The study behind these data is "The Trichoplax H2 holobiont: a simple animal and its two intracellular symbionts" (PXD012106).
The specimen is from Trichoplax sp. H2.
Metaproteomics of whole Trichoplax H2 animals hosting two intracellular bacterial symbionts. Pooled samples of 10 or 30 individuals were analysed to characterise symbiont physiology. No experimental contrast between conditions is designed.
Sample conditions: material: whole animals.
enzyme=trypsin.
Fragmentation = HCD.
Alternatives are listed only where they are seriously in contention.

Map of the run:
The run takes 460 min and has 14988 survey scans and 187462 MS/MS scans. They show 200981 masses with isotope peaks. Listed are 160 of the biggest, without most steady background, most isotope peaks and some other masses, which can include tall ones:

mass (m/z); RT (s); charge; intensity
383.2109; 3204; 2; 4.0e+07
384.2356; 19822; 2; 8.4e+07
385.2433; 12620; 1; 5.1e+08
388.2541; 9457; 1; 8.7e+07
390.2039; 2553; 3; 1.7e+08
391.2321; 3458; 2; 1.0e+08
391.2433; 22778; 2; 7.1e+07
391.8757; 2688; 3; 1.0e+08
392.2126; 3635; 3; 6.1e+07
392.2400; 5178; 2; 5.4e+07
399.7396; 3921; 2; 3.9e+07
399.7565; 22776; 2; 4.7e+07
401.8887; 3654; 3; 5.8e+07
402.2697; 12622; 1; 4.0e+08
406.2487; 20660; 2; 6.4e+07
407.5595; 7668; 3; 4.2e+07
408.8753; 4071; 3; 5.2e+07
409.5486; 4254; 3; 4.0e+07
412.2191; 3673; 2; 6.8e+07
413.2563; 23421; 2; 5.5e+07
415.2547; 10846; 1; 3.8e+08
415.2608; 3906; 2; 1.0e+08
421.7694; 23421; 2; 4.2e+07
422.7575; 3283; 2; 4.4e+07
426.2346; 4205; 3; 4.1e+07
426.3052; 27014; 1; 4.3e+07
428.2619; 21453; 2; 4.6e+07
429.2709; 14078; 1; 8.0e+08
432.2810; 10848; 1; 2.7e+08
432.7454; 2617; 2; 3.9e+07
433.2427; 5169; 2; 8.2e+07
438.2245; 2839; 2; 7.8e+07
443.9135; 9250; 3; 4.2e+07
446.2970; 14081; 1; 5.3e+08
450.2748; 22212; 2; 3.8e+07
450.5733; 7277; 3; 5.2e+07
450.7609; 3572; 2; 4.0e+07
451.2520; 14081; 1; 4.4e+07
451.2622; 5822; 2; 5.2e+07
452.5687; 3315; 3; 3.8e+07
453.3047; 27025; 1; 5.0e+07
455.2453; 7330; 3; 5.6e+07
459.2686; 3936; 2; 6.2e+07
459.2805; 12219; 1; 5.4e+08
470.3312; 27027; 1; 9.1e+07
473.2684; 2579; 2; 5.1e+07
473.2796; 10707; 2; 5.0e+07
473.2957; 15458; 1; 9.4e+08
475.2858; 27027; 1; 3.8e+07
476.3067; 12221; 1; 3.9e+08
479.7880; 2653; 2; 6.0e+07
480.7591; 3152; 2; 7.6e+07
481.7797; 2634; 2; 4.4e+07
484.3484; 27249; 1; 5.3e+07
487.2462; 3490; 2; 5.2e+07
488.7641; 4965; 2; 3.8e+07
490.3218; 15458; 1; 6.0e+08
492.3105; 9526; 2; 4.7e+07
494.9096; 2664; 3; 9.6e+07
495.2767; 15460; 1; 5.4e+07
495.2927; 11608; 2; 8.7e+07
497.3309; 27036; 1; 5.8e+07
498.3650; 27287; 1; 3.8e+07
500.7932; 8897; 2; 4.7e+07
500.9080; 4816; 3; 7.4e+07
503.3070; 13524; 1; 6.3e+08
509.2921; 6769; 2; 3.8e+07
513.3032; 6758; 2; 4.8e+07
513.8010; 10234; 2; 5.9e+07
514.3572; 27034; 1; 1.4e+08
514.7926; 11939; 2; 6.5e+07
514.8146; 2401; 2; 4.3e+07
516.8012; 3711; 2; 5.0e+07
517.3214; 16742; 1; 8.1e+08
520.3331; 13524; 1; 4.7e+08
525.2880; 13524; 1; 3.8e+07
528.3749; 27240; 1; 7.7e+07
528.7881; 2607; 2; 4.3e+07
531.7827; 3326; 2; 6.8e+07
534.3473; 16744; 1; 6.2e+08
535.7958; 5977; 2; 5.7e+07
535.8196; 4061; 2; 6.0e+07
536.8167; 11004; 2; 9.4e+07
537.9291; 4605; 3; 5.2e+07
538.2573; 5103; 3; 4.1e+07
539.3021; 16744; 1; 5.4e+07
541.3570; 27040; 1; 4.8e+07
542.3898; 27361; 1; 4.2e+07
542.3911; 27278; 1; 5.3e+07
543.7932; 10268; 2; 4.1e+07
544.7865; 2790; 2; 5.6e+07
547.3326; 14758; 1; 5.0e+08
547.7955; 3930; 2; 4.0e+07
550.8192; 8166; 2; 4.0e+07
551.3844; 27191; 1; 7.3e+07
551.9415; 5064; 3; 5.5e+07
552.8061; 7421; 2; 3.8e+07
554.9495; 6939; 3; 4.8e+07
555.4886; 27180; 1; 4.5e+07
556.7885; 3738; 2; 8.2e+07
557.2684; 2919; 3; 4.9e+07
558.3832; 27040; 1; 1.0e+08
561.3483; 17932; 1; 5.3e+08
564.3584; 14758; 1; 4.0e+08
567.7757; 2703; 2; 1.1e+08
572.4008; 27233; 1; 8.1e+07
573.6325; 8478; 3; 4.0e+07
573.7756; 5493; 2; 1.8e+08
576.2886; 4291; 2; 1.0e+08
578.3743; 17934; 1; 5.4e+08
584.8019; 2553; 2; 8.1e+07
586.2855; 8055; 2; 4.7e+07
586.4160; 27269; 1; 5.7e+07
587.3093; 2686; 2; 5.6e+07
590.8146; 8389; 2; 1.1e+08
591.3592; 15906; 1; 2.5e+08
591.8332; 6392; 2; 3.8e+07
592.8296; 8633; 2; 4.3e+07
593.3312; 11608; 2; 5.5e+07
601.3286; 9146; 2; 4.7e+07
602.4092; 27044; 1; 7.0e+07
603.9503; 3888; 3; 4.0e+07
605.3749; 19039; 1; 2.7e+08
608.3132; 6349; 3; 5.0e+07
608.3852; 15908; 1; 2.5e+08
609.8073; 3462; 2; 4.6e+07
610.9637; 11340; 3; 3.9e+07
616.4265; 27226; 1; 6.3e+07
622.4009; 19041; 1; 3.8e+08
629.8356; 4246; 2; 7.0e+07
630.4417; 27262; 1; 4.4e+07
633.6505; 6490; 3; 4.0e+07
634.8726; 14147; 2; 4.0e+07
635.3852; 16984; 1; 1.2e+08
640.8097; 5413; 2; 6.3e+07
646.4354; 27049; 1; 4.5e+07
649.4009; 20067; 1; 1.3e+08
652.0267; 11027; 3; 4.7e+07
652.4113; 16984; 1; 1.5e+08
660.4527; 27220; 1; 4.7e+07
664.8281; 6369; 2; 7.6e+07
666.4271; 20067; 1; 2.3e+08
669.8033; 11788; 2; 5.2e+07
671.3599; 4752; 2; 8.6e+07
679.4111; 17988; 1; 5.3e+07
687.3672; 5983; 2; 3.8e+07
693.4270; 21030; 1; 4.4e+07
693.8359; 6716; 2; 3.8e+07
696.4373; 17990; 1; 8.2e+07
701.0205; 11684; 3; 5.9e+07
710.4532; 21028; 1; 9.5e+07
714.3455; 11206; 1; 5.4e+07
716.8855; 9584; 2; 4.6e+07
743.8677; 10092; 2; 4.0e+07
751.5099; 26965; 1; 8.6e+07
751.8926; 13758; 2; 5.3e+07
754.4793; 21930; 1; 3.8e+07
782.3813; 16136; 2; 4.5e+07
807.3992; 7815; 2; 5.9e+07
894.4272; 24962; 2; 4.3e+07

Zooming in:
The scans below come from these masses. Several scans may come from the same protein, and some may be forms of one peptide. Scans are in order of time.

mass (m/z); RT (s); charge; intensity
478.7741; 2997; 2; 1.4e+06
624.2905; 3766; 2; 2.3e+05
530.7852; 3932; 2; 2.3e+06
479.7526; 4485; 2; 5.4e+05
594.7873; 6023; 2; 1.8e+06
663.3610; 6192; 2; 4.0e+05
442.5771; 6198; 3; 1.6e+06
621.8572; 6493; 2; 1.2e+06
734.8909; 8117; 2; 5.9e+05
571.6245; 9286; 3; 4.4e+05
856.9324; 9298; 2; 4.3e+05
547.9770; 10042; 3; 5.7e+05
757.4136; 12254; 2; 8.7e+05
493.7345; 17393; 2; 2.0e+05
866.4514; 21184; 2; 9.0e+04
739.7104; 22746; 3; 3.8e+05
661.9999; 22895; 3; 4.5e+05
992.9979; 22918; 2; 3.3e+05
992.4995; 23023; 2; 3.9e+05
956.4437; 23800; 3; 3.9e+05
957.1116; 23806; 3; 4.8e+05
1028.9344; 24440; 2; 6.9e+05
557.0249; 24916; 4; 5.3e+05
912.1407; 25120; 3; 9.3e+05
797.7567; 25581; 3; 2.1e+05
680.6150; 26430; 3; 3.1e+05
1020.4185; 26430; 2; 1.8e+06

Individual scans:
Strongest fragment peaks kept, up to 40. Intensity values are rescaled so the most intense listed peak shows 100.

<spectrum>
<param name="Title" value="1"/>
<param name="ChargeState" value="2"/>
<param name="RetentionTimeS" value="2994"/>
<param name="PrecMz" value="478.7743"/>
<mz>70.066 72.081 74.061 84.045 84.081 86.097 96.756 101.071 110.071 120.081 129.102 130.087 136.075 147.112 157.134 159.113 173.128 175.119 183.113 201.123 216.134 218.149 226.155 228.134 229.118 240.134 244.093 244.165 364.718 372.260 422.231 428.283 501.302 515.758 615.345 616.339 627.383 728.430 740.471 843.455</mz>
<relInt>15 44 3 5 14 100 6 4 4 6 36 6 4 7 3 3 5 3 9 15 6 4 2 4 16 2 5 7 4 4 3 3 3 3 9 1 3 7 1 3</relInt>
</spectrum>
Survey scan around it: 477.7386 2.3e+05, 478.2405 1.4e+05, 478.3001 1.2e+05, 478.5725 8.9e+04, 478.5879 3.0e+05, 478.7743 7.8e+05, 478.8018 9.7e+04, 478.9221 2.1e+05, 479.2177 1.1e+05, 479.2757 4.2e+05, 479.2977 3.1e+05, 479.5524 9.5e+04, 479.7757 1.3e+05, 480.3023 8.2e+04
Peptide: LDINEKPK (0.99)
Fragment assignments: {"147.11": "y1", "244.17": "y2", "372.26": "y3", "501.30": "y4", "615.35": "y5", "728.43": "y6", "364.72": "y6++", "843.46": "y7", "422.23": "y7++", "229.12": "b2", "129.10": "y1-H2O", "130.09": "y1-NH3", "226.16": "y2-H2O", "201.12": "a2", "228.13": "internal IN", "244.09": "internal NE", "70.07": "imm(P)", "84.05": "imm(E-H2O)", "84.08": "imm(K-NH3)", "86.10": "imm(L/I)"}

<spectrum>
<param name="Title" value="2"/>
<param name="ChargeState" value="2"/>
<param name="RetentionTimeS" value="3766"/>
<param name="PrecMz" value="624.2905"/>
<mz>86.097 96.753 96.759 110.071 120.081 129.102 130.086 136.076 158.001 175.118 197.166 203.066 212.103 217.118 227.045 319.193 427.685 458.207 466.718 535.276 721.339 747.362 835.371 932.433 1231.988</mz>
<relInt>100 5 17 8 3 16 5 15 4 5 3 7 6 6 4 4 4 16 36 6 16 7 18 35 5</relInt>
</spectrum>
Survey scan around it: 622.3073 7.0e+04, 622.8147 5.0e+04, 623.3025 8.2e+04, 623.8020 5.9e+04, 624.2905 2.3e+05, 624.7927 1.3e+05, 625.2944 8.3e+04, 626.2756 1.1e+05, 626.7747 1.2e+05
Peptide: SDLPNADSETAK (0.99)
Fragment assignments: {"319.19": "y3", "535.28": "y5", "721.34": "y7", "835.37": "y8", "932.43": "y9", "466.72": "y9++", "203.07": "b2", "129.10": "y1-H2O", "130.09": "y1-NH3", "458.21": "y9-NH3++", "212.10": "internal PN", "86.10": "imm(L/I)"}

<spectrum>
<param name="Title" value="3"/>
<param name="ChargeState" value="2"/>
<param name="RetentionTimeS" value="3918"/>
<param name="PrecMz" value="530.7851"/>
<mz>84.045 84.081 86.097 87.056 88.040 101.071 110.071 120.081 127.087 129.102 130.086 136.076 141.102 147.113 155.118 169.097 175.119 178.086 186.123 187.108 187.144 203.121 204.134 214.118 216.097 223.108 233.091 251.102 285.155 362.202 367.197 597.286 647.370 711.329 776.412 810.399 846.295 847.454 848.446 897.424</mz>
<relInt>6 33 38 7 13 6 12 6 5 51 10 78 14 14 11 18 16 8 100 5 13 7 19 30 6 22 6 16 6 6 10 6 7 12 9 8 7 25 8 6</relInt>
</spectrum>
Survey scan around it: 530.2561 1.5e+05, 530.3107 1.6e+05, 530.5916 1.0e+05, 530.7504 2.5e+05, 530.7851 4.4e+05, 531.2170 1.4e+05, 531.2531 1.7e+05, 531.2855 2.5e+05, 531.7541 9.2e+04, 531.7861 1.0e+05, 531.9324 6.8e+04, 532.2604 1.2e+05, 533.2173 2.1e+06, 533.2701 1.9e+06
Peptide: NVAETALQSK (0.99)
Fragment assignments: {"147.11": "y1", "362.20": "y3", "647.37": "y6", "776.41": "y7", "847.45": "y8", "214.12": "b2", "285.16": "b3", "129.10": "y1-H2O", "130.09": "y1-NH3", "810.40": "b8-NH3", "897.42": "b9-NH3", "87.06": "a1", "186.12": "a2", "84.05": "imm(E-H2O)", "84.08": "imm(K-NH3)", "86.10": "imm(L/I)", "101.07": "imm(Q)"}

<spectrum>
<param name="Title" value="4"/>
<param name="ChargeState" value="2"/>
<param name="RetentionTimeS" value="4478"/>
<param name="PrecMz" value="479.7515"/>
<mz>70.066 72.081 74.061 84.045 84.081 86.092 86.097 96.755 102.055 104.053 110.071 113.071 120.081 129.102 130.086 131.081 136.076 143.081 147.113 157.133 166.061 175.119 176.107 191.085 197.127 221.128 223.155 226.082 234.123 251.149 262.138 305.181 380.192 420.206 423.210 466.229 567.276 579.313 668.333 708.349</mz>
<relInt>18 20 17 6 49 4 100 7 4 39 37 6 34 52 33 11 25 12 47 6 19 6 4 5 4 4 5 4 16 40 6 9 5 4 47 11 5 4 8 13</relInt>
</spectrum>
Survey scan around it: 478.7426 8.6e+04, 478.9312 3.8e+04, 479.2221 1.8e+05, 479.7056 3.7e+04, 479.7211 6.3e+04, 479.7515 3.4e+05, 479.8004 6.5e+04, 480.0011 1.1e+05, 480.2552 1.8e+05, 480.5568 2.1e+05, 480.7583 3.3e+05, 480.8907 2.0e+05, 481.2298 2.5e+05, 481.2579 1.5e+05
Peptide: LHEIGFDK (0.99)
Fragment assignments: {"147.11": "y1", "262.14": "y2", "466.23": "y4", "579.31": "y5", "708.35": "y6", "423.21": "y7++", "251.15": "b2", "380.19": "b3", "129.10": "y1-H2O", "130.09": "y1-NH3", "223.16": "a2", "84.05": "imm(E-H2O)", "84.08": "imm(K-NH3)", "86.10": "imm(L/I)", "102.06": "imm(E)", "110.07": "imm(H)", "120.08": "imm(F)"}

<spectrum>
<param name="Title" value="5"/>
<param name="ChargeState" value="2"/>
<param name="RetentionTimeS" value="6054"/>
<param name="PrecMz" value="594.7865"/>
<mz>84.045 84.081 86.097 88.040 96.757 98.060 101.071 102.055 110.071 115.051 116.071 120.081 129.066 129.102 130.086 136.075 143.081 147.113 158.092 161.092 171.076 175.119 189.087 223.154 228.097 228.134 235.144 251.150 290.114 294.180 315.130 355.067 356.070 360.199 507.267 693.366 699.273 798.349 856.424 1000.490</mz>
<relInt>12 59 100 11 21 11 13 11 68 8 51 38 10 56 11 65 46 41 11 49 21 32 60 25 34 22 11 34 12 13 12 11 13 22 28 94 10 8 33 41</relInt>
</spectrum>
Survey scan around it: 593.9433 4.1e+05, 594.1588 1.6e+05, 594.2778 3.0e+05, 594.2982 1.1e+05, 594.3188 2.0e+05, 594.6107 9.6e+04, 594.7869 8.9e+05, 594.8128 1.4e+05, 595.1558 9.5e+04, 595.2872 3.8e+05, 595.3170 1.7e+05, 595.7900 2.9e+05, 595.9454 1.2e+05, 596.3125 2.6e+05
Peptide: STGSYVSFGQR (0.99)
Fragment assignments: {"175.12": "y1", "360.20": "y3", "507.27": "y4", "693.37": "y6", "856.42": "y7", "1000.49": "y9", "189.09": "b2", "158.09": "y1-NH3", "171.08": "b2-H2O", "228.10": "b3-H2O", "315.13": "b4-H2O", "161.09": "a2", "84.05": "imm(Q-NH3)", "101.07": "imm(Q)", "120.08": "imm(F)", "136.08": "imm(Y)"}

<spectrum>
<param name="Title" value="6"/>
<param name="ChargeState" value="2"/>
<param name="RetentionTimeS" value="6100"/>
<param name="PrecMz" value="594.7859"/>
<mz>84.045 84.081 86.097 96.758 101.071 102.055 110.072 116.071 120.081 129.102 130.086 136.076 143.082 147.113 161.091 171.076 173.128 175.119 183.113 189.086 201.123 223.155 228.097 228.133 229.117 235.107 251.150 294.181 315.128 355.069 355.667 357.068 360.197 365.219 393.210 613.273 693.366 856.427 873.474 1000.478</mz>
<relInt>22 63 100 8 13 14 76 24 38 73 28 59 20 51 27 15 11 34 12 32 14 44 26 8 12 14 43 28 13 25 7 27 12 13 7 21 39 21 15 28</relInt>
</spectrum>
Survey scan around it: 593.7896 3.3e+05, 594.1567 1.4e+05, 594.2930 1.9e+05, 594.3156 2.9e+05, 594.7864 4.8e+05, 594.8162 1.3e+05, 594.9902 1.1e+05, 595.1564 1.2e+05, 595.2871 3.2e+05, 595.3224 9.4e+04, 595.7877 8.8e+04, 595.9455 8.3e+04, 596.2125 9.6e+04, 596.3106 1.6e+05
Same precursor as scan 5. Recurring here: that scan's b2, y1, y3, y6, y7 and y9.
Peptide: STGSYVSFGQR (0.99)
Fragment assignments: {"175.12": "y1", "360.20": "y3", "693.37": "y6", "856.43": "y7", "1000.48": "y9", "189.09": "b2", "171.08": "b2-H2O", "228.10": "b3-H2O", "315.13": "b4-H2O", "161.09": "a2", "84.05": "imm(Q-NH3)", "101.07": "imm(Q)", "120.08": "imm(F)", "136.08": "imm(Y)"}

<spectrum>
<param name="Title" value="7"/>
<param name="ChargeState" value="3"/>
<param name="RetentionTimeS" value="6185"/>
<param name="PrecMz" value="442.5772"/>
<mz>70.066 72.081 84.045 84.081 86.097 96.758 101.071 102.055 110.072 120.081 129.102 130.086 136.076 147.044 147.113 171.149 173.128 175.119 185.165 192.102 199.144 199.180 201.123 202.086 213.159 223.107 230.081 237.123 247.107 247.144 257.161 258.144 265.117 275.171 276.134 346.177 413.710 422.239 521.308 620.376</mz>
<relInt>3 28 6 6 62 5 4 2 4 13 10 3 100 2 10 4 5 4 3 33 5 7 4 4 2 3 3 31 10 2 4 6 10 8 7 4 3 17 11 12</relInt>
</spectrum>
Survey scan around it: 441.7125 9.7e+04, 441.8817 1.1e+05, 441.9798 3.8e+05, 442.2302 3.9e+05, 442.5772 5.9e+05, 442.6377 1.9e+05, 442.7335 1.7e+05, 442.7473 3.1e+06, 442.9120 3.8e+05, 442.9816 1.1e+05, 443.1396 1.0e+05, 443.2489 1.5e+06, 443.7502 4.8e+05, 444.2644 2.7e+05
Peptide: ILSSVADHTLGGR (0.60)
Fragment assignments: {"175.12": "y1", "413.71": "y8++", "199.18": "a2", "258.14": "internal SVA", "72.08": "imm(V)", "86.10": "imm(L/I)", "110.07": "imm(H)"}

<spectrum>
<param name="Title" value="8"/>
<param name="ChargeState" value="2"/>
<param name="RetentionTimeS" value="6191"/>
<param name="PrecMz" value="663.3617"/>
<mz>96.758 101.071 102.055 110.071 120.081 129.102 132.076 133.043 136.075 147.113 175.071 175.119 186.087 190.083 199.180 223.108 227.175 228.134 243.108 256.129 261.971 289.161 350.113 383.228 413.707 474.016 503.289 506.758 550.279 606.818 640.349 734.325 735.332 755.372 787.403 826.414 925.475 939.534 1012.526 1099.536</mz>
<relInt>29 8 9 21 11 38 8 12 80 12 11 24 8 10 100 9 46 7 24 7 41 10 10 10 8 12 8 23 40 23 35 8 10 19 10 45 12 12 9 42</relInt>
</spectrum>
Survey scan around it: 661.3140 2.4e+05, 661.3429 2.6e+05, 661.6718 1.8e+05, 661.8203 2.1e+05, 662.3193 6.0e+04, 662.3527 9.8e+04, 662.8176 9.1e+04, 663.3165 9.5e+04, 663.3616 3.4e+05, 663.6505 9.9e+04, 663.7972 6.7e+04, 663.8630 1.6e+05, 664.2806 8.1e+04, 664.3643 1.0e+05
Peptide: ILSSVADHTLGGR (0.99)
Fragment assignments: {"175.12": "y1", "289.16": "y3", "503.29": "y5", "640.35": "y6", "755.37": "y7", "826.41": "y8", "413.71": "y8++", "925.48": "y9", "1012.53": "y10", "506.76": "y10++", "1099.54": "y11", "550.28": "y11++", "606.82": "y12++", "227.18": "b2", "383.23": "b4-H2O", "199.18": "a2", "175.07": "internal SS", "228.13": "internal LGG", "110.07": "imm(H)"}

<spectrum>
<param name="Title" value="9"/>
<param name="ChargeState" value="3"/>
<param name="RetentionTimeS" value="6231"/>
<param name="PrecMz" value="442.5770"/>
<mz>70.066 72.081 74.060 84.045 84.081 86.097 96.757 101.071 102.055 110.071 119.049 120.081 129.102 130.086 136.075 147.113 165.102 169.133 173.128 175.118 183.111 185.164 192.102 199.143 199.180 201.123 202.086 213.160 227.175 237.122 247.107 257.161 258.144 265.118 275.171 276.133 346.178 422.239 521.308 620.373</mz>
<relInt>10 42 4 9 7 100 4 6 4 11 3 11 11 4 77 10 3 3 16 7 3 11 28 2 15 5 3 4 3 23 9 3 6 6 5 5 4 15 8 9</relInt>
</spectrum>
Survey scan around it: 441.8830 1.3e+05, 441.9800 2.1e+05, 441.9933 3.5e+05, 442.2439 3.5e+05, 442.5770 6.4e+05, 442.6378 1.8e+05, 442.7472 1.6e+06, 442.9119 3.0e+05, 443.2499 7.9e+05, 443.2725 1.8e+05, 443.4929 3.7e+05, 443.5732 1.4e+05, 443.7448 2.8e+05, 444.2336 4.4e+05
Peptide: ILSSVADHTLGGR (0.60)
Fragment assignments: {"175.12": "y1", "227.18": "b2", "199.18": "a2", "258.14": "internal SVA", "72.08": "imm(V)", "74.06": "imm(T)", "86.10": "imm(L/I)", "110.07": "imm(H)"}

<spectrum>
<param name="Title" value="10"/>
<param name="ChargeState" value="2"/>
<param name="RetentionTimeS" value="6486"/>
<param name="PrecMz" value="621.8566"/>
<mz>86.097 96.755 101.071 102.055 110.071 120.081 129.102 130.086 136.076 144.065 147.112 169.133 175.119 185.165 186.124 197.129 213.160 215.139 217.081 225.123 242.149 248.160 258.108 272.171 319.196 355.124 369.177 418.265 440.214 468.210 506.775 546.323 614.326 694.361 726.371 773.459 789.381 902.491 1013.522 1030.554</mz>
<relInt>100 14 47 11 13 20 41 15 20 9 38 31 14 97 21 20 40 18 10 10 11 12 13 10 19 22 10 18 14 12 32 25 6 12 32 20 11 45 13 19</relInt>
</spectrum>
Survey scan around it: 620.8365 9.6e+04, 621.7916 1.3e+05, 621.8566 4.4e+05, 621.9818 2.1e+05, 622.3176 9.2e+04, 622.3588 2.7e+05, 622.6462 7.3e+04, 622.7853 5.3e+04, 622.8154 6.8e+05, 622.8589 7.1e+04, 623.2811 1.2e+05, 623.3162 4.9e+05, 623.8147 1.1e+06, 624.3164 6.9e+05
Peptide: VLQENIQVATK (0.99)
Fragment assignments: {"147.11": "y1", "248.16": "y2", "319.20": "y3", "418.27": "y4", "546.32": "y5", "902.49": "y8", "1030.55": "y9", "213.16": "b2", "129.10": "y1-H2O", "130.09": "y1-NH3", "1013.52": "y9-NH3", "506.78": "y9-H2O++", "185.17": "a2", "242.15": "internal LQ", "258.11": "internal QE", "86.10": "imm(L/I)", "101.07": "imm(Q)", "102.06": "imm(E)"}

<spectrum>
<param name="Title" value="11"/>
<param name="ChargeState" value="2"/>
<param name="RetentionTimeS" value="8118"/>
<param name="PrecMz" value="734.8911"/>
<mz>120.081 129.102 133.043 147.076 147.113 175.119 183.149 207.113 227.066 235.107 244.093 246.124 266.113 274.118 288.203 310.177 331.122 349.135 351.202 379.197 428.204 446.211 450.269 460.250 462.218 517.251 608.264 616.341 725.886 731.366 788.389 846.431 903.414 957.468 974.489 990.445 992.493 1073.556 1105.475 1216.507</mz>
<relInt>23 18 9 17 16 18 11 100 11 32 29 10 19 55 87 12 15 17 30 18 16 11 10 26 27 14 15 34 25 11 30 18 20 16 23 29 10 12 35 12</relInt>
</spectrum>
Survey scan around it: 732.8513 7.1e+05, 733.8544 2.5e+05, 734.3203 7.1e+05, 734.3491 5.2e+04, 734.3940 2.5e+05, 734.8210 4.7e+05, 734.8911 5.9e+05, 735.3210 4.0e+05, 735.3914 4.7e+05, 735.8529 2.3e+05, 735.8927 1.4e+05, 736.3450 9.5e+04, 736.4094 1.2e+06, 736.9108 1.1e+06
Peptide: QGPLVQAAENSINK (0.90)
Fragment assignments: {"147.11": "y1", "846.43": "y8", "974.49": "y9", "1073.56": "y10", "129.10": "y1-H2O", "957.47": "y9-NH3", "266.11": "b3-NH3", "379.20": "b4-NH3", "725.89": "precursor-H2O++"}

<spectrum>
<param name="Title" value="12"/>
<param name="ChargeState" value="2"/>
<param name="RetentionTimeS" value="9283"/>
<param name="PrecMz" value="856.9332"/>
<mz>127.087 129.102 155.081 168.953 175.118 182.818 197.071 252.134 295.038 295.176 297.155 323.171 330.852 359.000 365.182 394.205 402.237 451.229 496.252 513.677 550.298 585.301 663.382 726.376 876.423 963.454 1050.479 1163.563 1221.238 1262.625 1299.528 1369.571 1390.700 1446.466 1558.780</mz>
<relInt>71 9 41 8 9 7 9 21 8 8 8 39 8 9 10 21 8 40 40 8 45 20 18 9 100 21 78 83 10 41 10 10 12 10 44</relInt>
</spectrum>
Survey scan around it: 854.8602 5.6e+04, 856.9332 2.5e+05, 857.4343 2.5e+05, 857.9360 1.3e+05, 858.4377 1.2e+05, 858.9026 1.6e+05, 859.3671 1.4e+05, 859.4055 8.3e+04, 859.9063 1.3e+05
Peptide: GPPAQVISSPPADYTGR (0.99)
Fragment assignments: {"175.12": "y1", "496.25": "y4", "876.42": "y8", "963.45": "y9", "1050.48": "y10", "1163.56": "y11", "1262.63": "y12", "1390.70": "y13", "1558.78": "y15", "155.08": "b2", "252.13": "b3", "323.17": "b4", "451.23": "b5", "550.30": "b6", "663.38": "b7", "127.09": "a2", "295.18": "a4", "297.16": "internal PAQ", "394.21": "internal PPAQ"}

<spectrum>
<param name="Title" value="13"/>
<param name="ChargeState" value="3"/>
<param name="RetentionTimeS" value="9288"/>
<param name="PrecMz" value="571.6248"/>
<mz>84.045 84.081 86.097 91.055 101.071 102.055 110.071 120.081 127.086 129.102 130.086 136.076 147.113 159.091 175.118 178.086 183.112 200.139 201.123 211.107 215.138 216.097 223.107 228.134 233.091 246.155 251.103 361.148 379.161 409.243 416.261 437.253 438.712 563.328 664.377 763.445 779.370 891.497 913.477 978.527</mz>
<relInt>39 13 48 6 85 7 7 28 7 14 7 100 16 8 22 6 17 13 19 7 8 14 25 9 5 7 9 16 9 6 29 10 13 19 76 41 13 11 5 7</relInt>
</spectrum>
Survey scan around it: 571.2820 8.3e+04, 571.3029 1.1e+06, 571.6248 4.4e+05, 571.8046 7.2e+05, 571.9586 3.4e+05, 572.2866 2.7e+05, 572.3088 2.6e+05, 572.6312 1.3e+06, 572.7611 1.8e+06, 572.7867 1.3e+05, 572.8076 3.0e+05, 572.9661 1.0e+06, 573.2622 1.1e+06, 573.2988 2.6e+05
Peptide: GPPAQVISSPPADYTGR (0.60)
Fragment assignments: {"175.12": "y1", "779.37": "y7", "438.71": "y8++", "127.09": "a2", "84.05": "imm(Q-NH3)", "86.10": "imm(L/I)", "101.07": "imm(Q)", "136.08": "imm(Y)"}
Probably co-isolated: YSQVTFGLAR (2+, m/z 571.30): y2 246.16, b2 251.10, b3 379.16, y4 416.26, y5 563.33, y6 664.38, y7 763.45

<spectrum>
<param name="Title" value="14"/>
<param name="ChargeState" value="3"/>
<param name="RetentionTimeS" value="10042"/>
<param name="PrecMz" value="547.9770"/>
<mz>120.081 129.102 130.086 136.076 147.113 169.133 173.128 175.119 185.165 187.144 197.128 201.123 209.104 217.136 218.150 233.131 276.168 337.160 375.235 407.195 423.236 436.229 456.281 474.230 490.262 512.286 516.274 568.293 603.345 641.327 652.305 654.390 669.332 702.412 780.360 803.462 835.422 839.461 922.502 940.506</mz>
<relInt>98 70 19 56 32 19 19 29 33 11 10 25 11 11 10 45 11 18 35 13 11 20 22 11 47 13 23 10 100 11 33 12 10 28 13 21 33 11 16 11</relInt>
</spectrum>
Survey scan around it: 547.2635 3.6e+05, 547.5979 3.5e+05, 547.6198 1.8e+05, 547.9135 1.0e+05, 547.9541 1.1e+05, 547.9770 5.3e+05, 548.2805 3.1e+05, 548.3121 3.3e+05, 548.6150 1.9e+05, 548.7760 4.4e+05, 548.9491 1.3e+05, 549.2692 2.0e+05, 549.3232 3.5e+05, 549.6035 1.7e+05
Peptide: KLVDPTGQTVLDVTR (0.99)
Fragment assignments: {"175.12": "y1", "276.17": "y2", "375.24": "y3", "490.26": "y4", "603.35": "y5", "702.41": "y6", "803.46": "y7", "456.28": "b4", "839.46": "b8", "940.51": "b9", "922.50": "b9-H2O"}

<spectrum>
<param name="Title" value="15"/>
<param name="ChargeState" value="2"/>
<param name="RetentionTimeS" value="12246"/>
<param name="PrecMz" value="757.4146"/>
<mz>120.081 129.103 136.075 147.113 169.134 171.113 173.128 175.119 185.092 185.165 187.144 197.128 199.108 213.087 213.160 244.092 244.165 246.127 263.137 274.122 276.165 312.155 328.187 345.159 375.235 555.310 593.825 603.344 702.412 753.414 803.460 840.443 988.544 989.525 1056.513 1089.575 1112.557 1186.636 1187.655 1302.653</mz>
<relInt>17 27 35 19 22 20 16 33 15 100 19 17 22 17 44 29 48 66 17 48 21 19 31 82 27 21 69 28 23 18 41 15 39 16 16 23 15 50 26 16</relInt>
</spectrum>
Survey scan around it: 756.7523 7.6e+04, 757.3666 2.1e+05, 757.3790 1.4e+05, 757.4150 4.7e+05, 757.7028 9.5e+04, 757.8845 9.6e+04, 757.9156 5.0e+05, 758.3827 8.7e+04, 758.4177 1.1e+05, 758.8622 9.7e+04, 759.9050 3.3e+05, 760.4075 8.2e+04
Compared with scan 14, the neutral mass is about 128.09 Da lighter. Shared peaks include that scan's y1, y2, y3, y5, y6 and y7. Moved by the same mass: scan 14's b4 to 328.19 (b3 here).
Peptide: LVDPTGQTVLDVTR (0.99)
Fragment assignments: {"175.12": "y1", "276.17": "y2", "375.24": "y3", "603.34": "y5", "702.41": "y6", "803.46": "y7", "988.54": "y9", "1186.64": "y11", "593.83": "y11++", "213.16": "b2", "328.19": "b3", "185.17": "a2", "171.11": "internal PT-CO", "185.09": "internal DP-CO", "199.11": "internal PT", "213.09": "internal DP", "312.16": "internal VDP"}

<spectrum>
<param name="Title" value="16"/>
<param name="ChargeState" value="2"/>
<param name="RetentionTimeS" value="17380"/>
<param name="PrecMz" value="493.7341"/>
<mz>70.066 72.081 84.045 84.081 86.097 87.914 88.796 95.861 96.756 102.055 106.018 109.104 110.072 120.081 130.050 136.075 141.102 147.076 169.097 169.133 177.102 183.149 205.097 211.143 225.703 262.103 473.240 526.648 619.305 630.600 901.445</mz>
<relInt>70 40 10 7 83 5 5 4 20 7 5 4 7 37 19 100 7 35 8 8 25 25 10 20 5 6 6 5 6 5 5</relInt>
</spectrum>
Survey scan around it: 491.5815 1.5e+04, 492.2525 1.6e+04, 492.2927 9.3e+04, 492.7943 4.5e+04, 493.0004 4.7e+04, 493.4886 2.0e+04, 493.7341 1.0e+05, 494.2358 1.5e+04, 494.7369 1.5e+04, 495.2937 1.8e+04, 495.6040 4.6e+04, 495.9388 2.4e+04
Peptide: GFYPIFDQ (0.95)
Fragment assignments: {"147.08": "y1", "262.10": "y2", "619.31": "y5", "205.10": "b2", "130.05": "y1-NH3", "177.10": "a2", "183.15": "internal PI-CO", "211.14": "internal PI", "473.24": "internal PIFD", "70.07": "imm(P)", "84.05": "imm(Q-NH3)", "86.10": "imm(L/I)", "120.08": "imm(F)", "136.08": "imm(Y)"}

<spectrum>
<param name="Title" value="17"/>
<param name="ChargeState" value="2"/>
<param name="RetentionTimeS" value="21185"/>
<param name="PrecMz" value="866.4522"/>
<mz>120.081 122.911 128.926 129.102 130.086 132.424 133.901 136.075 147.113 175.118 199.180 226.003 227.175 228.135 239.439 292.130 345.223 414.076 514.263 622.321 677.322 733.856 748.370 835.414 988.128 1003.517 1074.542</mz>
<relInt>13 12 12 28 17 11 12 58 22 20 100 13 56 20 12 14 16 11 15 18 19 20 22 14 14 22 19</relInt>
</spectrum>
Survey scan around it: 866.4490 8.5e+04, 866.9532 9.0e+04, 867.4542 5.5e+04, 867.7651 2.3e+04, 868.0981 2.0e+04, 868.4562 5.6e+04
Peptide: LLNDTTAAALAYGFYK (0.90)
Fragment assignments: {"147.11": "y1", "514.26": "y4", "677.32": "y5", "748.37": "y6", "1003.52": "y9", "1074.54": "y10", "227.18": "b2", "129.10": "y1-H2O", "130.09": "y1-NH3", "199.18": "a2", "228.14": "internal LN", "292.13": "internal AYG", "120.08": "imm(F)", "136.08": "imm(Y)"}

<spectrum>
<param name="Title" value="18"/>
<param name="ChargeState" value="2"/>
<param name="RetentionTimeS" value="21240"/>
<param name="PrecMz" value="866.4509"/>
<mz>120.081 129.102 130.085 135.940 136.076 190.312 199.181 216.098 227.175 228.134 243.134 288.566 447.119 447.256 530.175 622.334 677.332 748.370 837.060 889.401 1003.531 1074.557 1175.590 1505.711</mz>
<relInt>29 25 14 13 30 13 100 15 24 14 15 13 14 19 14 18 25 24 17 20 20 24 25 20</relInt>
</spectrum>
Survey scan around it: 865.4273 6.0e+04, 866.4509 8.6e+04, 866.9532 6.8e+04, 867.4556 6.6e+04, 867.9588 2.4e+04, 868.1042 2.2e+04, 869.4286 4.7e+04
Same precursor as scan 17. Recurring here: scan 17's b2, y5, y6, y9 and y10.
Peptide: LLNDTTAAALAYGFYK (0.90)
Fragment assignments: {"677.33": "y5", "748.37": "y6", "1003.53": "y9", "1074.56": "y10", "1175.59": "y11", "1505.71": "y14", "227.18": "b2", "129.10": "y1-H2O", "130.09": "y1-NH3", "199.18": "a2", "228.13": "internal LN", "120.08": "imm(F)", "136.08": "imm(Y)"}

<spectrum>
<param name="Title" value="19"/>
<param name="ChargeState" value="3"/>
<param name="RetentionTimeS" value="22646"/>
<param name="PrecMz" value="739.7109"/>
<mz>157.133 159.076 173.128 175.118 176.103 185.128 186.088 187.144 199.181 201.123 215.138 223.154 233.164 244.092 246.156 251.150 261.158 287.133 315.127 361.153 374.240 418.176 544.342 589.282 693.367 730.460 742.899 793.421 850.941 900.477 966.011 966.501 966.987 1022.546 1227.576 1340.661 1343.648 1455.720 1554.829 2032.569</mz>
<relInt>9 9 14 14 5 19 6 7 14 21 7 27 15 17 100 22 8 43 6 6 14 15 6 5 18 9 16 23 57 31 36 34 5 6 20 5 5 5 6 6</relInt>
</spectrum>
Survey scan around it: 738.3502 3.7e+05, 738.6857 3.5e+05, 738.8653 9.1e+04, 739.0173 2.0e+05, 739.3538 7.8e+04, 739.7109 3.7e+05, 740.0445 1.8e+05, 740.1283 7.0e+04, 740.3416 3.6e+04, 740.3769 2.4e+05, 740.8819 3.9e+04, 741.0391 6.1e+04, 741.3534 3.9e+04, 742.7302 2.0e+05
Peptide: TGQMVDTVAQTIINRPMDAR (0.99)
Fragment assignments: {"175.12": "y1", "246.16": "y2", "589.28": "y5", "693.37": "y12++", "742.90": "y13++", "793.42": "y14++", "850.94": "y15++", "900.48": "y16++", "966.01": "y17++", "159.08": "b2", "287.13": "b3", "418.18": "b4", "1455.72": "b14-NH3", "173.13": "internal TV-CO", "186.09": "internal GQ", "187.14": "internal TI-CO", "201.12": "internal TV", "215.14": "internal TI"}

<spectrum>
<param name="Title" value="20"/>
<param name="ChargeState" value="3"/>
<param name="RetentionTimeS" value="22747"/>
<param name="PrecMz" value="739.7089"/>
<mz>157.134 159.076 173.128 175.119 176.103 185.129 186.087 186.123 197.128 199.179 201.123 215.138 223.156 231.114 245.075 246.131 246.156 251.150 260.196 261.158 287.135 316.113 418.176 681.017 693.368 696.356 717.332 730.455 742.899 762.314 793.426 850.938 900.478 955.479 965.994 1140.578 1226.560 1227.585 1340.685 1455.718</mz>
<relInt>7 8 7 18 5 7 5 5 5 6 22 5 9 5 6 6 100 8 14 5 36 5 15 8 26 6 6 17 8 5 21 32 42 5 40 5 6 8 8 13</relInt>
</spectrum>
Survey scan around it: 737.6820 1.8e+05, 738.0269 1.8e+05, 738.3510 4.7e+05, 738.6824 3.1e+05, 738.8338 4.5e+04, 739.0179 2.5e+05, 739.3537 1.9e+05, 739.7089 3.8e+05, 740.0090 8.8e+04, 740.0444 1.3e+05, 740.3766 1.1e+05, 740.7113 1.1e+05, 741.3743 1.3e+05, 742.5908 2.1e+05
Same precursor as scan 19, but 2 min later. Recurring here: scan 19's y1, y2, y12++, y13++, y14++, y15++, y16++ and y17++.
Peptide: TGQMVDTVAQTIINRPMDAR (0.90)
Fragment assignments: {"175.12": "y1", "246.16": "y2", "693.37": "y12++", "742.90": "y13++", "793.43": "y14++", "850.94": "y15++", "900.48": "y16++", "965.99": "y17++", "159.08": "b2", "287.14": "b3", "418.18": "b4", "955.48": "y8-NH3", "1340.69": "b13-H2O", "1455.72": "b14-NH3", "173.13": "internal TV-CO", "186.09": "internal GQ", "197.13": "internal TI-H2O", "201.12": "internal TV", "215.14": "internal TI", "231.11": "internal MV"}

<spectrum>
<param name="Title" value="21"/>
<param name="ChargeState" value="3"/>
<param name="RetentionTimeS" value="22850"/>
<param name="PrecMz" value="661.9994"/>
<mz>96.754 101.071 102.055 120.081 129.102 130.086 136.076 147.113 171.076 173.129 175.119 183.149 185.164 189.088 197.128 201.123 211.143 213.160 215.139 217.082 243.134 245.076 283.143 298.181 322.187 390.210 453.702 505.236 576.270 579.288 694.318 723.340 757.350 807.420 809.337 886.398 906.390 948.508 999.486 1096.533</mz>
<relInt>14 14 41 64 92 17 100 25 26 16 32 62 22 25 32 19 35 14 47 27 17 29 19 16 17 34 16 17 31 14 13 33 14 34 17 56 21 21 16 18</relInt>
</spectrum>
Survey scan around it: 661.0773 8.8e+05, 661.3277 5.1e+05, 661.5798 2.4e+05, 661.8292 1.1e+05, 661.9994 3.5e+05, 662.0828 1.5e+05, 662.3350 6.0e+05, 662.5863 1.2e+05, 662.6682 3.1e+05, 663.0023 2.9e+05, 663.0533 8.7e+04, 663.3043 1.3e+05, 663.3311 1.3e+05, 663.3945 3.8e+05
Peptide: VTDC[Carbamidomethyl]VISIPIYFADSQR (0.99)
Fragment assignments: {"175.12": "y1", "390.21": "y3", "505.24": "y4", "576.27": "y5", "723.34": "y6", "886.40": "y7", "999.49": "y8", "1096.53": "y9", "201.12": "b2", "757.35": "b7-H2O", "173.13": "a2", "101.07": "imm(Q)", "120.08": "imm(F)", "136.08": "imm(Y)"}
Probably co-isolated: ELEPIRIDLPDDQEFR (3+, m/z 662.33): b2 243.13, y2 322.19, y4 579.29, y5 694.32, y6 809.34, y7 906.39

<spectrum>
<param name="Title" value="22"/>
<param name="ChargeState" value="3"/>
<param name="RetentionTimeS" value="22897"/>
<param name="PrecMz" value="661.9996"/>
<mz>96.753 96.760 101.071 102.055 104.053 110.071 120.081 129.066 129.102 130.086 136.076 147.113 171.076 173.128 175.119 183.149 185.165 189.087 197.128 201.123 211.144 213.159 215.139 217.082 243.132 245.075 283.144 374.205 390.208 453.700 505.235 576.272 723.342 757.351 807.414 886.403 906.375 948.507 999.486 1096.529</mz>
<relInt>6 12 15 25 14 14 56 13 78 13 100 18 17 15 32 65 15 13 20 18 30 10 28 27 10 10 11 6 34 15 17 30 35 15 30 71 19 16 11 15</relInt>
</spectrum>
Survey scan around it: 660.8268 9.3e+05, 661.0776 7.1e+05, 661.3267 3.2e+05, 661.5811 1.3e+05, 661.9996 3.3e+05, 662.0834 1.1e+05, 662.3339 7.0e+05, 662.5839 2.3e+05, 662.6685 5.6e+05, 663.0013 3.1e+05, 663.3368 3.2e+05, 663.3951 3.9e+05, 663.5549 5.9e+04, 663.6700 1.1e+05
Same precursor as scan 21. The peaks in common include that scan's y1, y3, y4, y5, y6, y7, y8 and y9.
Peptide: VTDC[Carbamidomethyl]VISIPIYFADSQR (0.99)
Fragment assignments: {"175.12": "y1", "390.21": "y3", "505.24": "y4", "576.27": "y5", "723.34": "y6", "886.40": "y7", "999.49": "y8", "1096.53": "y9", "201.12": "b2", "757.35": "b7-H2O", "173.13": "a2", "183.15": "internal IP-CO", "185.17": "internal VI-CO", "189.09": "internal TD-CO", "211.14": "internal IP", "213.16": "internal VI", "217.08": "internal TD", "374.21": "internal PIY", "101.07": "imm(Q)", "120.08": "imm(F)", "136.08": "imm(Y)"}

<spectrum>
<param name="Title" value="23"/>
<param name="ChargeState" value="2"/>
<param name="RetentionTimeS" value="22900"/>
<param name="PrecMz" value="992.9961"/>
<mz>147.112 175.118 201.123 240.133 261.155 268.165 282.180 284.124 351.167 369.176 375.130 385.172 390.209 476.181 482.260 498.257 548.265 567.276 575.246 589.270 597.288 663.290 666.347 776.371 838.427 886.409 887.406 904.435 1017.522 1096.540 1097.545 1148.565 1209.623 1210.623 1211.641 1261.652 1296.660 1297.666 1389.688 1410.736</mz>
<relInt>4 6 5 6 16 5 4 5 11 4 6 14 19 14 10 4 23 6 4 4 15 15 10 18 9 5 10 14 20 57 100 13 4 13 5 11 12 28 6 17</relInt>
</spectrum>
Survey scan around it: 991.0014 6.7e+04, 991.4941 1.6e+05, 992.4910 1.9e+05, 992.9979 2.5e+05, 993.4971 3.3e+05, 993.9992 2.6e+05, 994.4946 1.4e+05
Peptide: VTDC[Carbamidomethyl]VISIPIYFADSQR via the M+1 peak (0.99)
Fragment assignments: {"175.12": "y1", "390.21": "y3", "886.41": "y7", "1096.54": "y9", "1209.62": "y10", "1296.66": "y11", "201.12": "b2", "476.18": "b4", "575.25": "b5", "1261.65": "b11", "375.13": "internal DC[Carbamidomethyl]V", "887.41": "y7 M+1", "1097.55": "y9 M+1", "1210.62": "y10 M+1", "1297.67": "y11 M+1"}

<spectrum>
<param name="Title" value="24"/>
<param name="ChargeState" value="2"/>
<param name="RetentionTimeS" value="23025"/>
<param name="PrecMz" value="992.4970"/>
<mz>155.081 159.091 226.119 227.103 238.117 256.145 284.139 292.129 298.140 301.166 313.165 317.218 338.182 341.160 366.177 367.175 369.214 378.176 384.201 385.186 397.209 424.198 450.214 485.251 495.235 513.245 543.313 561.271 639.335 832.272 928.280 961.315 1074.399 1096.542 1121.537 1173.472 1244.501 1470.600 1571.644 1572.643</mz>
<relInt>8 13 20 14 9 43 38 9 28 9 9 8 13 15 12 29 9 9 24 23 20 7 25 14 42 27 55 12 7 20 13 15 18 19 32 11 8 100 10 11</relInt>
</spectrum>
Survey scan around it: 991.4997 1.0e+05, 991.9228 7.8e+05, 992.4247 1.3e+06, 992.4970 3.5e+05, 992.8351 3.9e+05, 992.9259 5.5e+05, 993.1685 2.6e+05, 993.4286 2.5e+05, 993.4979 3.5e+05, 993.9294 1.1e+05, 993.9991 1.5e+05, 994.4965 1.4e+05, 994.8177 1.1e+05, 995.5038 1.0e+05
Peptide: VTDC[Carbamidomethyl]VISIPIYFADSQR (0.60)
Fragment assignments: {"1096.54": "y9", "298.14": "b3-H2O"}

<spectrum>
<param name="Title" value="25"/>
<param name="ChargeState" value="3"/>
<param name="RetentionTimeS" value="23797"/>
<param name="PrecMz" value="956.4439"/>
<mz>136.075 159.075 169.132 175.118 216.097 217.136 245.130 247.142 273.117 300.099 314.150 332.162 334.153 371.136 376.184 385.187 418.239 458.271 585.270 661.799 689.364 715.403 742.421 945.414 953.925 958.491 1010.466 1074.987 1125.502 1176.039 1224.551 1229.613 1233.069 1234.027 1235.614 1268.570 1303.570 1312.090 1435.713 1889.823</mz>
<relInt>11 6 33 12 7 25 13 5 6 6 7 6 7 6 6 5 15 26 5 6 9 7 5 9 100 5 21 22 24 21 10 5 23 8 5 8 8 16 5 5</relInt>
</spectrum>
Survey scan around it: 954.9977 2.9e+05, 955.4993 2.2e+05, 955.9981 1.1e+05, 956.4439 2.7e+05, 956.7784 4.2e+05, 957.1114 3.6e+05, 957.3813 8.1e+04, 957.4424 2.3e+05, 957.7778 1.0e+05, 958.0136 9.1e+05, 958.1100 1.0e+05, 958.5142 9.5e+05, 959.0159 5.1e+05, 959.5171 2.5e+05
Peptide: LMSANTTEIPMNIEC[Carbamidomethyl]LMNDRDVSGR (0.99)
Fragment assignments: {"175.12": "y1", "418.24": "y4", "689.36": "y6", "661.80": "y11++", "953.93": "y16++", "1010.47": "y17++", "1074.99": "y18++", "1125.50": "y19++", "1176.04": "y20++", "1268.57": "y22++", "1312.09": "y23++", "245.13": "b2", "332.16": "b3", "1889.82": "y16-NH3", "945.41": "y16-NH3++", "1224.55": "y21-NH3++", "1303.57": "y23-NH3++", "314.15": "b3-H2O", "385.19": "b4-H2O", "217.14": "a2", "159.08": "internal SA", "216.10": "internal NT", "273.12": "internal SAN", "585.27": "internal PMNIE"}

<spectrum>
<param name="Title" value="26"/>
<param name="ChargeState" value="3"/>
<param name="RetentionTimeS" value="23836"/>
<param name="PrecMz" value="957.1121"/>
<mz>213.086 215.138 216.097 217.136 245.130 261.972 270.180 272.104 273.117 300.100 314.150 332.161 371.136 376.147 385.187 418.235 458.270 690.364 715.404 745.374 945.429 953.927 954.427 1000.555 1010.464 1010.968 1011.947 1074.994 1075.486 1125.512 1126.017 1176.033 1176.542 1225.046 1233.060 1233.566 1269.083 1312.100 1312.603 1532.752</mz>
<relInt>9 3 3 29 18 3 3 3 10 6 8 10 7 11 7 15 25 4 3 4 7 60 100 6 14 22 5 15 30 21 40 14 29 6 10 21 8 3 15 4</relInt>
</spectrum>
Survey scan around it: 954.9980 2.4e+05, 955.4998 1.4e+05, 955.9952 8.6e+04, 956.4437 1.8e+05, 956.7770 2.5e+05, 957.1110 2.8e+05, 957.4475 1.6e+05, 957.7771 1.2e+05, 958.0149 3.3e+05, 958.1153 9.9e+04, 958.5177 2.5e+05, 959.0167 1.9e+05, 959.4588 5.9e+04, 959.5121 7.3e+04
Peptide: LMSANTTEIPMNIEC[Carbamidomethyl]LMNDRDVSGR via the M+2 peak (0.85)
Fragment assignments: {"418.24": "y4", "953.93": "y16++", "1010.46": "y17++", "1074.99": "y18++", "1125.51": "y19++", "1176.03": "y20++", "1233.06": "y21++", "1312.10": "y23++", "245.13": "b2", "332.16": "b3", "314.15": "b3-H2O", "385.19": "b4-H2O", "217.14": "a2", "273.12": "internal SAN", "954.43": "y16++ M+1", "1010.97": "y17++ M+1", "1075.49": "y18++ M+1", "1126.02": "y19++ M+1", "1176.54": "y20++ M+1", "1233.57": "y21++ M+1", "1312.60": "y23++ M+1"}

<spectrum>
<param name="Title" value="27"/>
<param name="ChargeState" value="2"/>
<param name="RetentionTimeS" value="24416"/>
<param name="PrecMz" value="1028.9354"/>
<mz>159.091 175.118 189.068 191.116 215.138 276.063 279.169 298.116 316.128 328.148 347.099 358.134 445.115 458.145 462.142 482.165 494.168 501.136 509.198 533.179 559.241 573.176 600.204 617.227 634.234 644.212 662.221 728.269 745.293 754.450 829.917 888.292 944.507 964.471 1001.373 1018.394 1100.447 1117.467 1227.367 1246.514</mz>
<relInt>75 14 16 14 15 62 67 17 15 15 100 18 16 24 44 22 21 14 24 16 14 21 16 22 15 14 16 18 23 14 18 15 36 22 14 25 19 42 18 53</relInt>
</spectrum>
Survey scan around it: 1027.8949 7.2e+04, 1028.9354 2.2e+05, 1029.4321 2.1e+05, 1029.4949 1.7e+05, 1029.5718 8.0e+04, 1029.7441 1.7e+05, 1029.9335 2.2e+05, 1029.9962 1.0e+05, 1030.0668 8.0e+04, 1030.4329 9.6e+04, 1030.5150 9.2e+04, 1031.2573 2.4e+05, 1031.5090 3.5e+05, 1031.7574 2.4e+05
Peptide: QGGDC[Carbamidomethyl]VQC[Carbamidomethyl]LVEWC[Carbamidomethyl]DAFL (0.90)
Fragment assignments: {"279.17": "y2", "358.13": "b4", "617.23": "b6", "745.29": "b7", "1018.39": "b9", "1117.47": "b10", "1246.51": "b11", "501.14": "b5-NH3", "600.20": "b6-NH3", "728.27": "b7-NH3", "888.29": "b8-NH3", "1001.37": "b9-NH3", "1100.45": "b10-NH3", "276.06": "internal DC[Carbamidomethyl]", "298.12": "internal EW-H2O", "316.13": "internal EW", "347.10": "internal C[Carbamidomethyl]DA", "462.14": "internal WC[Carbamidomethyl]D", "494.17": "internal C[Carbamidomethyl]DAF", "533.18": "internal WC[Carbamidomethyl]DA", "159.09": "imm(W)"}

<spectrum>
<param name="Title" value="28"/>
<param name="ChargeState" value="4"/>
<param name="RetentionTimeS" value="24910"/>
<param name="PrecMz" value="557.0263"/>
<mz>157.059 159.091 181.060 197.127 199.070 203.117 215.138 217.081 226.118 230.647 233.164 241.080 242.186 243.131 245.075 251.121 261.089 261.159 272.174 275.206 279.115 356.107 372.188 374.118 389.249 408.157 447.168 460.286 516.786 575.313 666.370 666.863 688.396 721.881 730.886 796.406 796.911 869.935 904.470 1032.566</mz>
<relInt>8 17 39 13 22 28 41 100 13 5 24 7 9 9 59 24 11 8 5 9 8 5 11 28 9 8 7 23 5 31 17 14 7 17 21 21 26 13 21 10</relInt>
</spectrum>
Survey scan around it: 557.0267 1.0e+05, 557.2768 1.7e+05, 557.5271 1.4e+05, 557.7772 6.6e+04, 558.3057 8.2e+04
Peptide: DEELFMEWLKDTIDANKK (0.99)
Fragment assignments: {"275.21": "y2", "389.25": "y3", "460.29": "y4", "230.65": "y4++", "575.31": "y5", "688.40": "y6", "904.47": "y8", "1032.57": "y9", "516.79": "y9++", "666.37": "y11++", "730.89": "y12++", "796.41": "y13++", "869.94": "y14++", "245.08": "b2", "374.12": "b3", "721.88": "y12-H2O++", "356.11": "b3-H2O", "217.08": "a2", "197.13": "internal TI-H2O", "215.14": "internal TI", "233.16": "internal LF-CO", "242.19": "internal LK", "243.13": "internal EL", "251.12": "internal FM-CO", "261.09": "internal ME", "261.16": "internal LF", "279.12": "internal FM", "408.16": "internal FME", "447.17": "internal MEW", "159.09": "imm(W)", "796.91": "y13++ M+1"}

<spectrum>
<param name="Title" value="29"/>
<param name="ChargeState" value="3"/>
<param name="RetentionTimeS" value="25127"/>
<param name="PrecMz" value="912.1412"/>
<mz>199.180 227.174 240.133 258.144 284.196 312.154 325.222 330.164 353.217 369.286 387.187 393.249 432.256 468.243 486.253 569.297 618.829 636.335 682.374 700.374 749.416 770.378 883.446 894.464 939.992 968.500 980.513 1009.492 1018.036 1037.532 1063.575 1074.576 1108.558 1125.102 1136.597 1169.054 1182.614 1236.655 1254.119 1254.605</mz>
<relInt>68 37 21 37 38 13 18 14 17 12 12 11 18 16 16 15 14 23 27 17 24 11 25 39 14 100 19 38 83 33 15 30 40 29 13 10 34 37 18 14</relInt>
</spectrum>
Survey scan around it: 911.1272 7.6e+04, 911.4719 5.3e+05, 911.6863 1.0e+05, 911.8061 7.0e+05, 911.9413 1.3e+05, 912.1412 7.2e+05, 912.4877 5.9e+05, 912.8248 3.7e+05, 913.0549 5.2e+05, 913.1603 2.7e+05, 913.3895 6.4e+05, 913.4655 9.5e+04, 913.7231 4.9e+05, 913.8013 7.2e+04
Peptide: LLGLSYDHPLAQTEMSNLINEFVK via the M+2 peak (0.65); else LLGLSYDHPLAQ[Deamidated]TEMSNLINEFVK via the M+1 peak (0.25)
Fragment assignments under the best match: {"393.25": "y3", "636.34": "y5", "749.42": "y6", "1063.58": "y9", "227.17": "b2", "284.20": "b3", "199.18": "a2", "240.13": "internal GLS-H2O", "258.14": "internal GLS"}

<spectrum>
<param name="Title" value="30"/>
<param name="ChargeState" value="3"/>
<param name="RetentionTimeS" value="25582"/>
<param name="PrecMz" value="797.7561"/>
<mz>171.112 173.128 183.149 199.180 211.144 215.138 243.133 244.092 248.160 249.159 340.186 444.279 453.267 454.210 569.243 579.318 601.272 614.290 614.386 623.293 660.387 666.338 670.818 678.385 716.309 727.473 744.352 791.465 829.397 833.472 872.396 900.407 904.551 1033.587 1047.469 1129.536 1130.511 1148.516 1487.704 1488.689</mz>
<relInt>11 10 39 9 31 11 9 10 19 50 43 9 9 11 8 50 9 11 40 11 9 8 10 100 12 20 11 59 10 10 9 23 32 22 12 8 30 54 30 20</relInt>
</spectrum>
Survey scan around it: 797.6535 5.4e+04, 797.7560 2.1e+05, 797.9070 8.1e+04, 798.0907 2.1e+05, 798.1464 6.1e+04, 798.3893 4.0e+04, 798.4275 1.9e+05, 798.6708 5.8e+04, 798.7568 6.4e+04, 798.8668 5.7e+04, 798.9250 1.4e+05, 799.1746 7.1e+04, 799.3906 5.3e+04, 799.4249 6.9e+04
Peptide: YLDEEHIFTPLELIVAM[Oxidation]LTK (0.99)
Fragment assignments: {"248.16": "y2", "579.32": "y5", "678.39": "y6", "791.47": "y7", "904.55": "y8", "1033.59": "y9", "900.41": "b7", "1047.47": "b8", "1148.52": "b9", "623.29": "b10++", "1487.70": "b12", "744.35": "b12++", "444.28": "y4-CH4SO", "614.39": "y6-CH4SO", "727.47": "y7-CH4SO", "1130.51": "b9-H2O", "614.29": "b10-H2O++", "670.82": "b11-H2O++", "249.16": "a2", "171.11": "internal VA", "183.15": "internal PL-CO", "211.14": "internal PL", "215.14": "internal LT", "243.13": "internal LE", "340.19": "internal PLE", "453.27": "internal PLEL"}

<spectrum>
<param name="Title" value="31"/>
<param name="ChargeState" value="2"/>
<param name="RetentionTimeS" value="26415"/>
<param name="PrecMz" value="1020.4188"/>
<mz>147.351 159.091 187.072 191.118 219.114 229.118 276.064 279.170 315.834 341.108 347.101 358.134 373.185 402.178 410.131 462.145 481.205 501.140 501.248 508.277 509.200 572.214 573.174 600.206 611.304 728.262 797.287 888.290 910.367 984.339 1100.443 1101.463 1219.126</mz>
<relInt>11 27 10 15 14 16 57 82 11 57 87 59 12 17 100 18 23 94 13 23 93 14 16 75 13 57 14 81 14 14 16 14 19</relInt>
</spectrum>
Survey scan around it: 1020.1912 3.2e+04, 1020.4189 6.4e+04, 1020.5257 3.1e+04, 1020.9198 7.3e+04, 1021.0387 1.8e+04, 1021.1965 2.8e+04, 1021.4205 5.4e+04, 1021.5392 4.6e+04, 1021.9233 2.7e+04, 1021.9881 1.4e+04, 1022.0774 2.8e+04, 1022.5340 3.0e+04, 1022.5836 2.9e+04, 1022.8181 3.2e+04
Relative to scan 27, this peptide measures about 17.03 Da lighter. Shared peaks include scan 27's y2. Moved by the same mass: that scan's b4 to 341.11, b6 to 600.21, b7 to 728.26, b10 to 1100.44.
Peptide: [Gln->pyro-Glu]-QGGDC[Carbamidomethyl]VQC[Carbamidomethyl]LVEWC[Carbamidomethyl]DAFL (0.90)
Fragment assignments: {"279.17": "y2", "341.11": "b4", "501.14": "b5", "600.21": "b6", "728.26": "b7", "888.29": "b8", "1100.44": "b10", "984.34": "b9-NH3", "572.21": "a6", "187.07": "internal DA", "191.12": "internal AF-CO", "219.11": "internal AF", "229.12": "internal VE", "276.06": "internal DC[Carbamidomethyl]", "347.10": "internal C[Carbamidomethyl]DA", "402.18": "internal QC[Carbamidomethyl]L", "462.15": "internal WC[Carbamidomethyl]D", "501.25": "internal VQC[Carbamidomethyl]L", "159.09": "imm(W)"}

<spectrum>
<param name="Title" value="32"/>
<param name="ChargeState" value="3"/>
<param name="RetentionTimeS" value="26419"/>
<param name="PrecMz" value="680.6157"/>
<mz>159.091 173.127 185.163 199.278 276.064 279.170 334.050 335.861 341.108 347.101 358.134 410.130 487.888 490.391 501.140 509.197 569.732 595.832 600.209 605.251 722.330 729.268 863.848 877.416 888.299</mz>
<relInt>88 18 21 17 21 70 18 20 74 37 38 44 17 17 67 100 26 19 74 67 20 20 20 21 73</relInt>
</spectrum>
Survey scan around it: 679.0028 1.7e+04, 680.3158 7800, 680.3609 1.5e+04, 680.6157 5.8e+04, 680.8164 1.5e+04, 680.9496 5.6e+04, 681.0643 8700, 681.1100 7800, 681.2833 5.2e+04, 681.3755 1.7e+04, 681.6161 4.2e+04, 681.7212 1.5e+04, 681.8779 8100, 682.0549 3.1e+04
The same neutral mass as scan 31, at another charge and at about the same time. Shared peaks include scan 31's b4, b5, b6, b8 and y2.
Peptide: [Gln->pyro-Glu]-QGGDC[Carbamidomethyl]VQC[Carbamidomethyl]LVEWC[Carbamidomethyl]DAFL (0.90)
Fragment assignments: {"279.17": "y2", "341.11": "b4", "501.14": "b5", "600.21": "b6", "888.30": "b8", "276.06": "internal DC[Carbamidomethyl]", "347.10": "internal C[Carbamidomethyl]DA", "159.09": "imm(W)"}

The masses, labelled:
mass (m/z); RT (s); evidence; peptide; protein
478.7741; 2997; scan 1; LDINEKPK; Uncharacterized protein (B3RXU7)
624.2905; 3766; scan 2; SDLPNADSETAK; Uncharacterized protein (B3RXU7)
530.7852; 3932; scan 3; NVAETALQSK; Uncharacterized protein (B3RXU7)
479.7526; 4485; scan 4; LHEIGFDK; Barrier-to-autointegration factor-like protein (B3S6G9)
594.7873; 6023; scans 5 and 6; STGSYVSFGQR; Uncharacterized protein (B3RXU7)
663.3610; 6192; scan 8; ILSSVADHTLGGR; Uncharacterized protein (B3RXU7)
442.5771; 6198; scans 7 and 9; ILSSVADHTLGGR (uncertain); Uncharacterized protein (B3RXU7), if the peptide is right
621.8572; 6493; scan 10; VLQENIQVATK; Uncharacterized protein (B3RU07)
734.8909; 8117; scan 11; QGPLVQAAENSINK; Retinol dehydrogenase 8 (B3RRH8)
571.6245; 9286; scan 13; GPPAQVISSPPADYTGR (uncertain); Uncharacterized protein (B3RU07), if the peptide is right
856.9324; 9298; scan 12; GPPAQVISSPPADYTGR; Uncharacterized protein (B3RU07)
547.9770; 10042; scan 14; KLVDPTGQTVLDVTR; Retinol dehydrogenase 8 (B3RRH8)
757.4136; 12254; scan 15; LVDPTGQTVLDVTR; Retinol dehydrogenase 8 (B3RRH8)
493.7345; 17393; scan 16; GFYPIFDQ; Retinol dehydrogenase 8 (B3RRH8)
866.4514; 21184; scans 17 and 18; LLNDTTAAALAYGFYK; Uncharacterized protein (B3RXU7)
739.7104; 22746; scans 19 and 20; TGQMVDTVAQTIINRPMDAR; Retinol dehydrogenase 8 (B3RRH8)
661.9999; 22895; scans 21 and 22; VTDC[Carbamidomethyl]VISIPIYFADSQR; Uncharacterized protein (B3RXU7)
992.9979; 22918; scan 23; VTDC[Carbamidomethyl]VISIPIYFADSQR via the M+1 peak; Uncharacterized protein (B3RXU7)
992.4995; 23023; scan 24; VTDC[Carbamidomethyl]VISIPIYFADSQR (uncertain); Uncharacterized protein (B3RXU7), if the peptide is right
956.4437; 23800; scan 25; LMSANTTEIPMNIEC[Carbamidomethyl]LMNDRDVSGR; Uncharacterized protein (B3RXU7)
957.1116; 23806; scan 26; LMSANTTEIPMNIEC[Carbamidomethyl]LMNDRDVSGR via the M+2 peak; Uncharacterized protein (B3RXU7)
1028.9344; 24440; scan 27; QGGDC[Carbamidomethyl]VQC[Carbamidomethyl]LVEWC[Carbamidomethyl]DAFL; Barrier-to-autointegration factor-like protein (B3S6G9)
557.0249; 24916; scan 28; DEELFMEWLKDTIDANKK; Barrier-to-autointegration factor-like protein (B3S6G9)
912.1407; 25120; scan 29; LLGLSYDHPLAQTEMSNLINEFVK via the M+2 peak (uncertain); Uncharacterized protein (B3RXU7)
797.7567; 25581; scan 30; YLDEEHIFTPLELIVAM[Oxidation]LTK; Uncharacterized protein (B3RXU7)
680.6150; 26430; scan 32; [Gln->pyro-Glu]-QGGDC[Carbamidomethyl]VQC[Carbamidomethyl]LVEWC[Carbamidomethyl]DAFL; Barrier-to-autointegration factor-like protein (B3S6G9)
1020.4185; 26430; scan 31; [Gln->pyro-Glu]-QGGDC[Carbamidomethyl]VQC[Carbamidomethyl]LVEWC[Carbamidomethyl]DAFL; Barrier-to-autointegration factor-like protein (B3S6G9)

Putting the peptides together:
- Scans 1, 2, 3, 5, 6, 8, 17, 18, 21, 22, 23, 25, 26, 29 and 30: 10 peptides of Uncharacterized protein (TRIADDRAFT_25019, B3RXU7, Trichoplax adhaerens). These scans cover residues 34-44, 70-93, 105-124, 127-153, 170-197, 223-235, 255-262 and 277-301 of its 816 residues. Scans 7, 9 and 24 may belong here too.
- Scans 4, 27, 28, 31 and 32: 3 peptides of Barrier-to-autointegration factor-like protein (TRIADDRAFT_30004, B3S6G9, Trichoplax adhaerens). These scans cover residues 35-42 and 56-90 of its 90 residues.
- Scans 10 and 12: 2 peptides of Uncharacterized protein (TRIADDRAFT_55115, B3RU07, Trichoplax adhaerens). These scans cover residues 12-28 and 208-218 of its 243 residues. Scan 13 may belong here too.
- Scans 11, 14, 15, 16, 19 and 20: 5 peptides of Retinol dehydrogenase 8 (TRIADDRAFT_23081, B3RRH8, Trichoplax adhaerens). These scans cover residues 42-55, 211-230 and 266-288 of its 288 residues.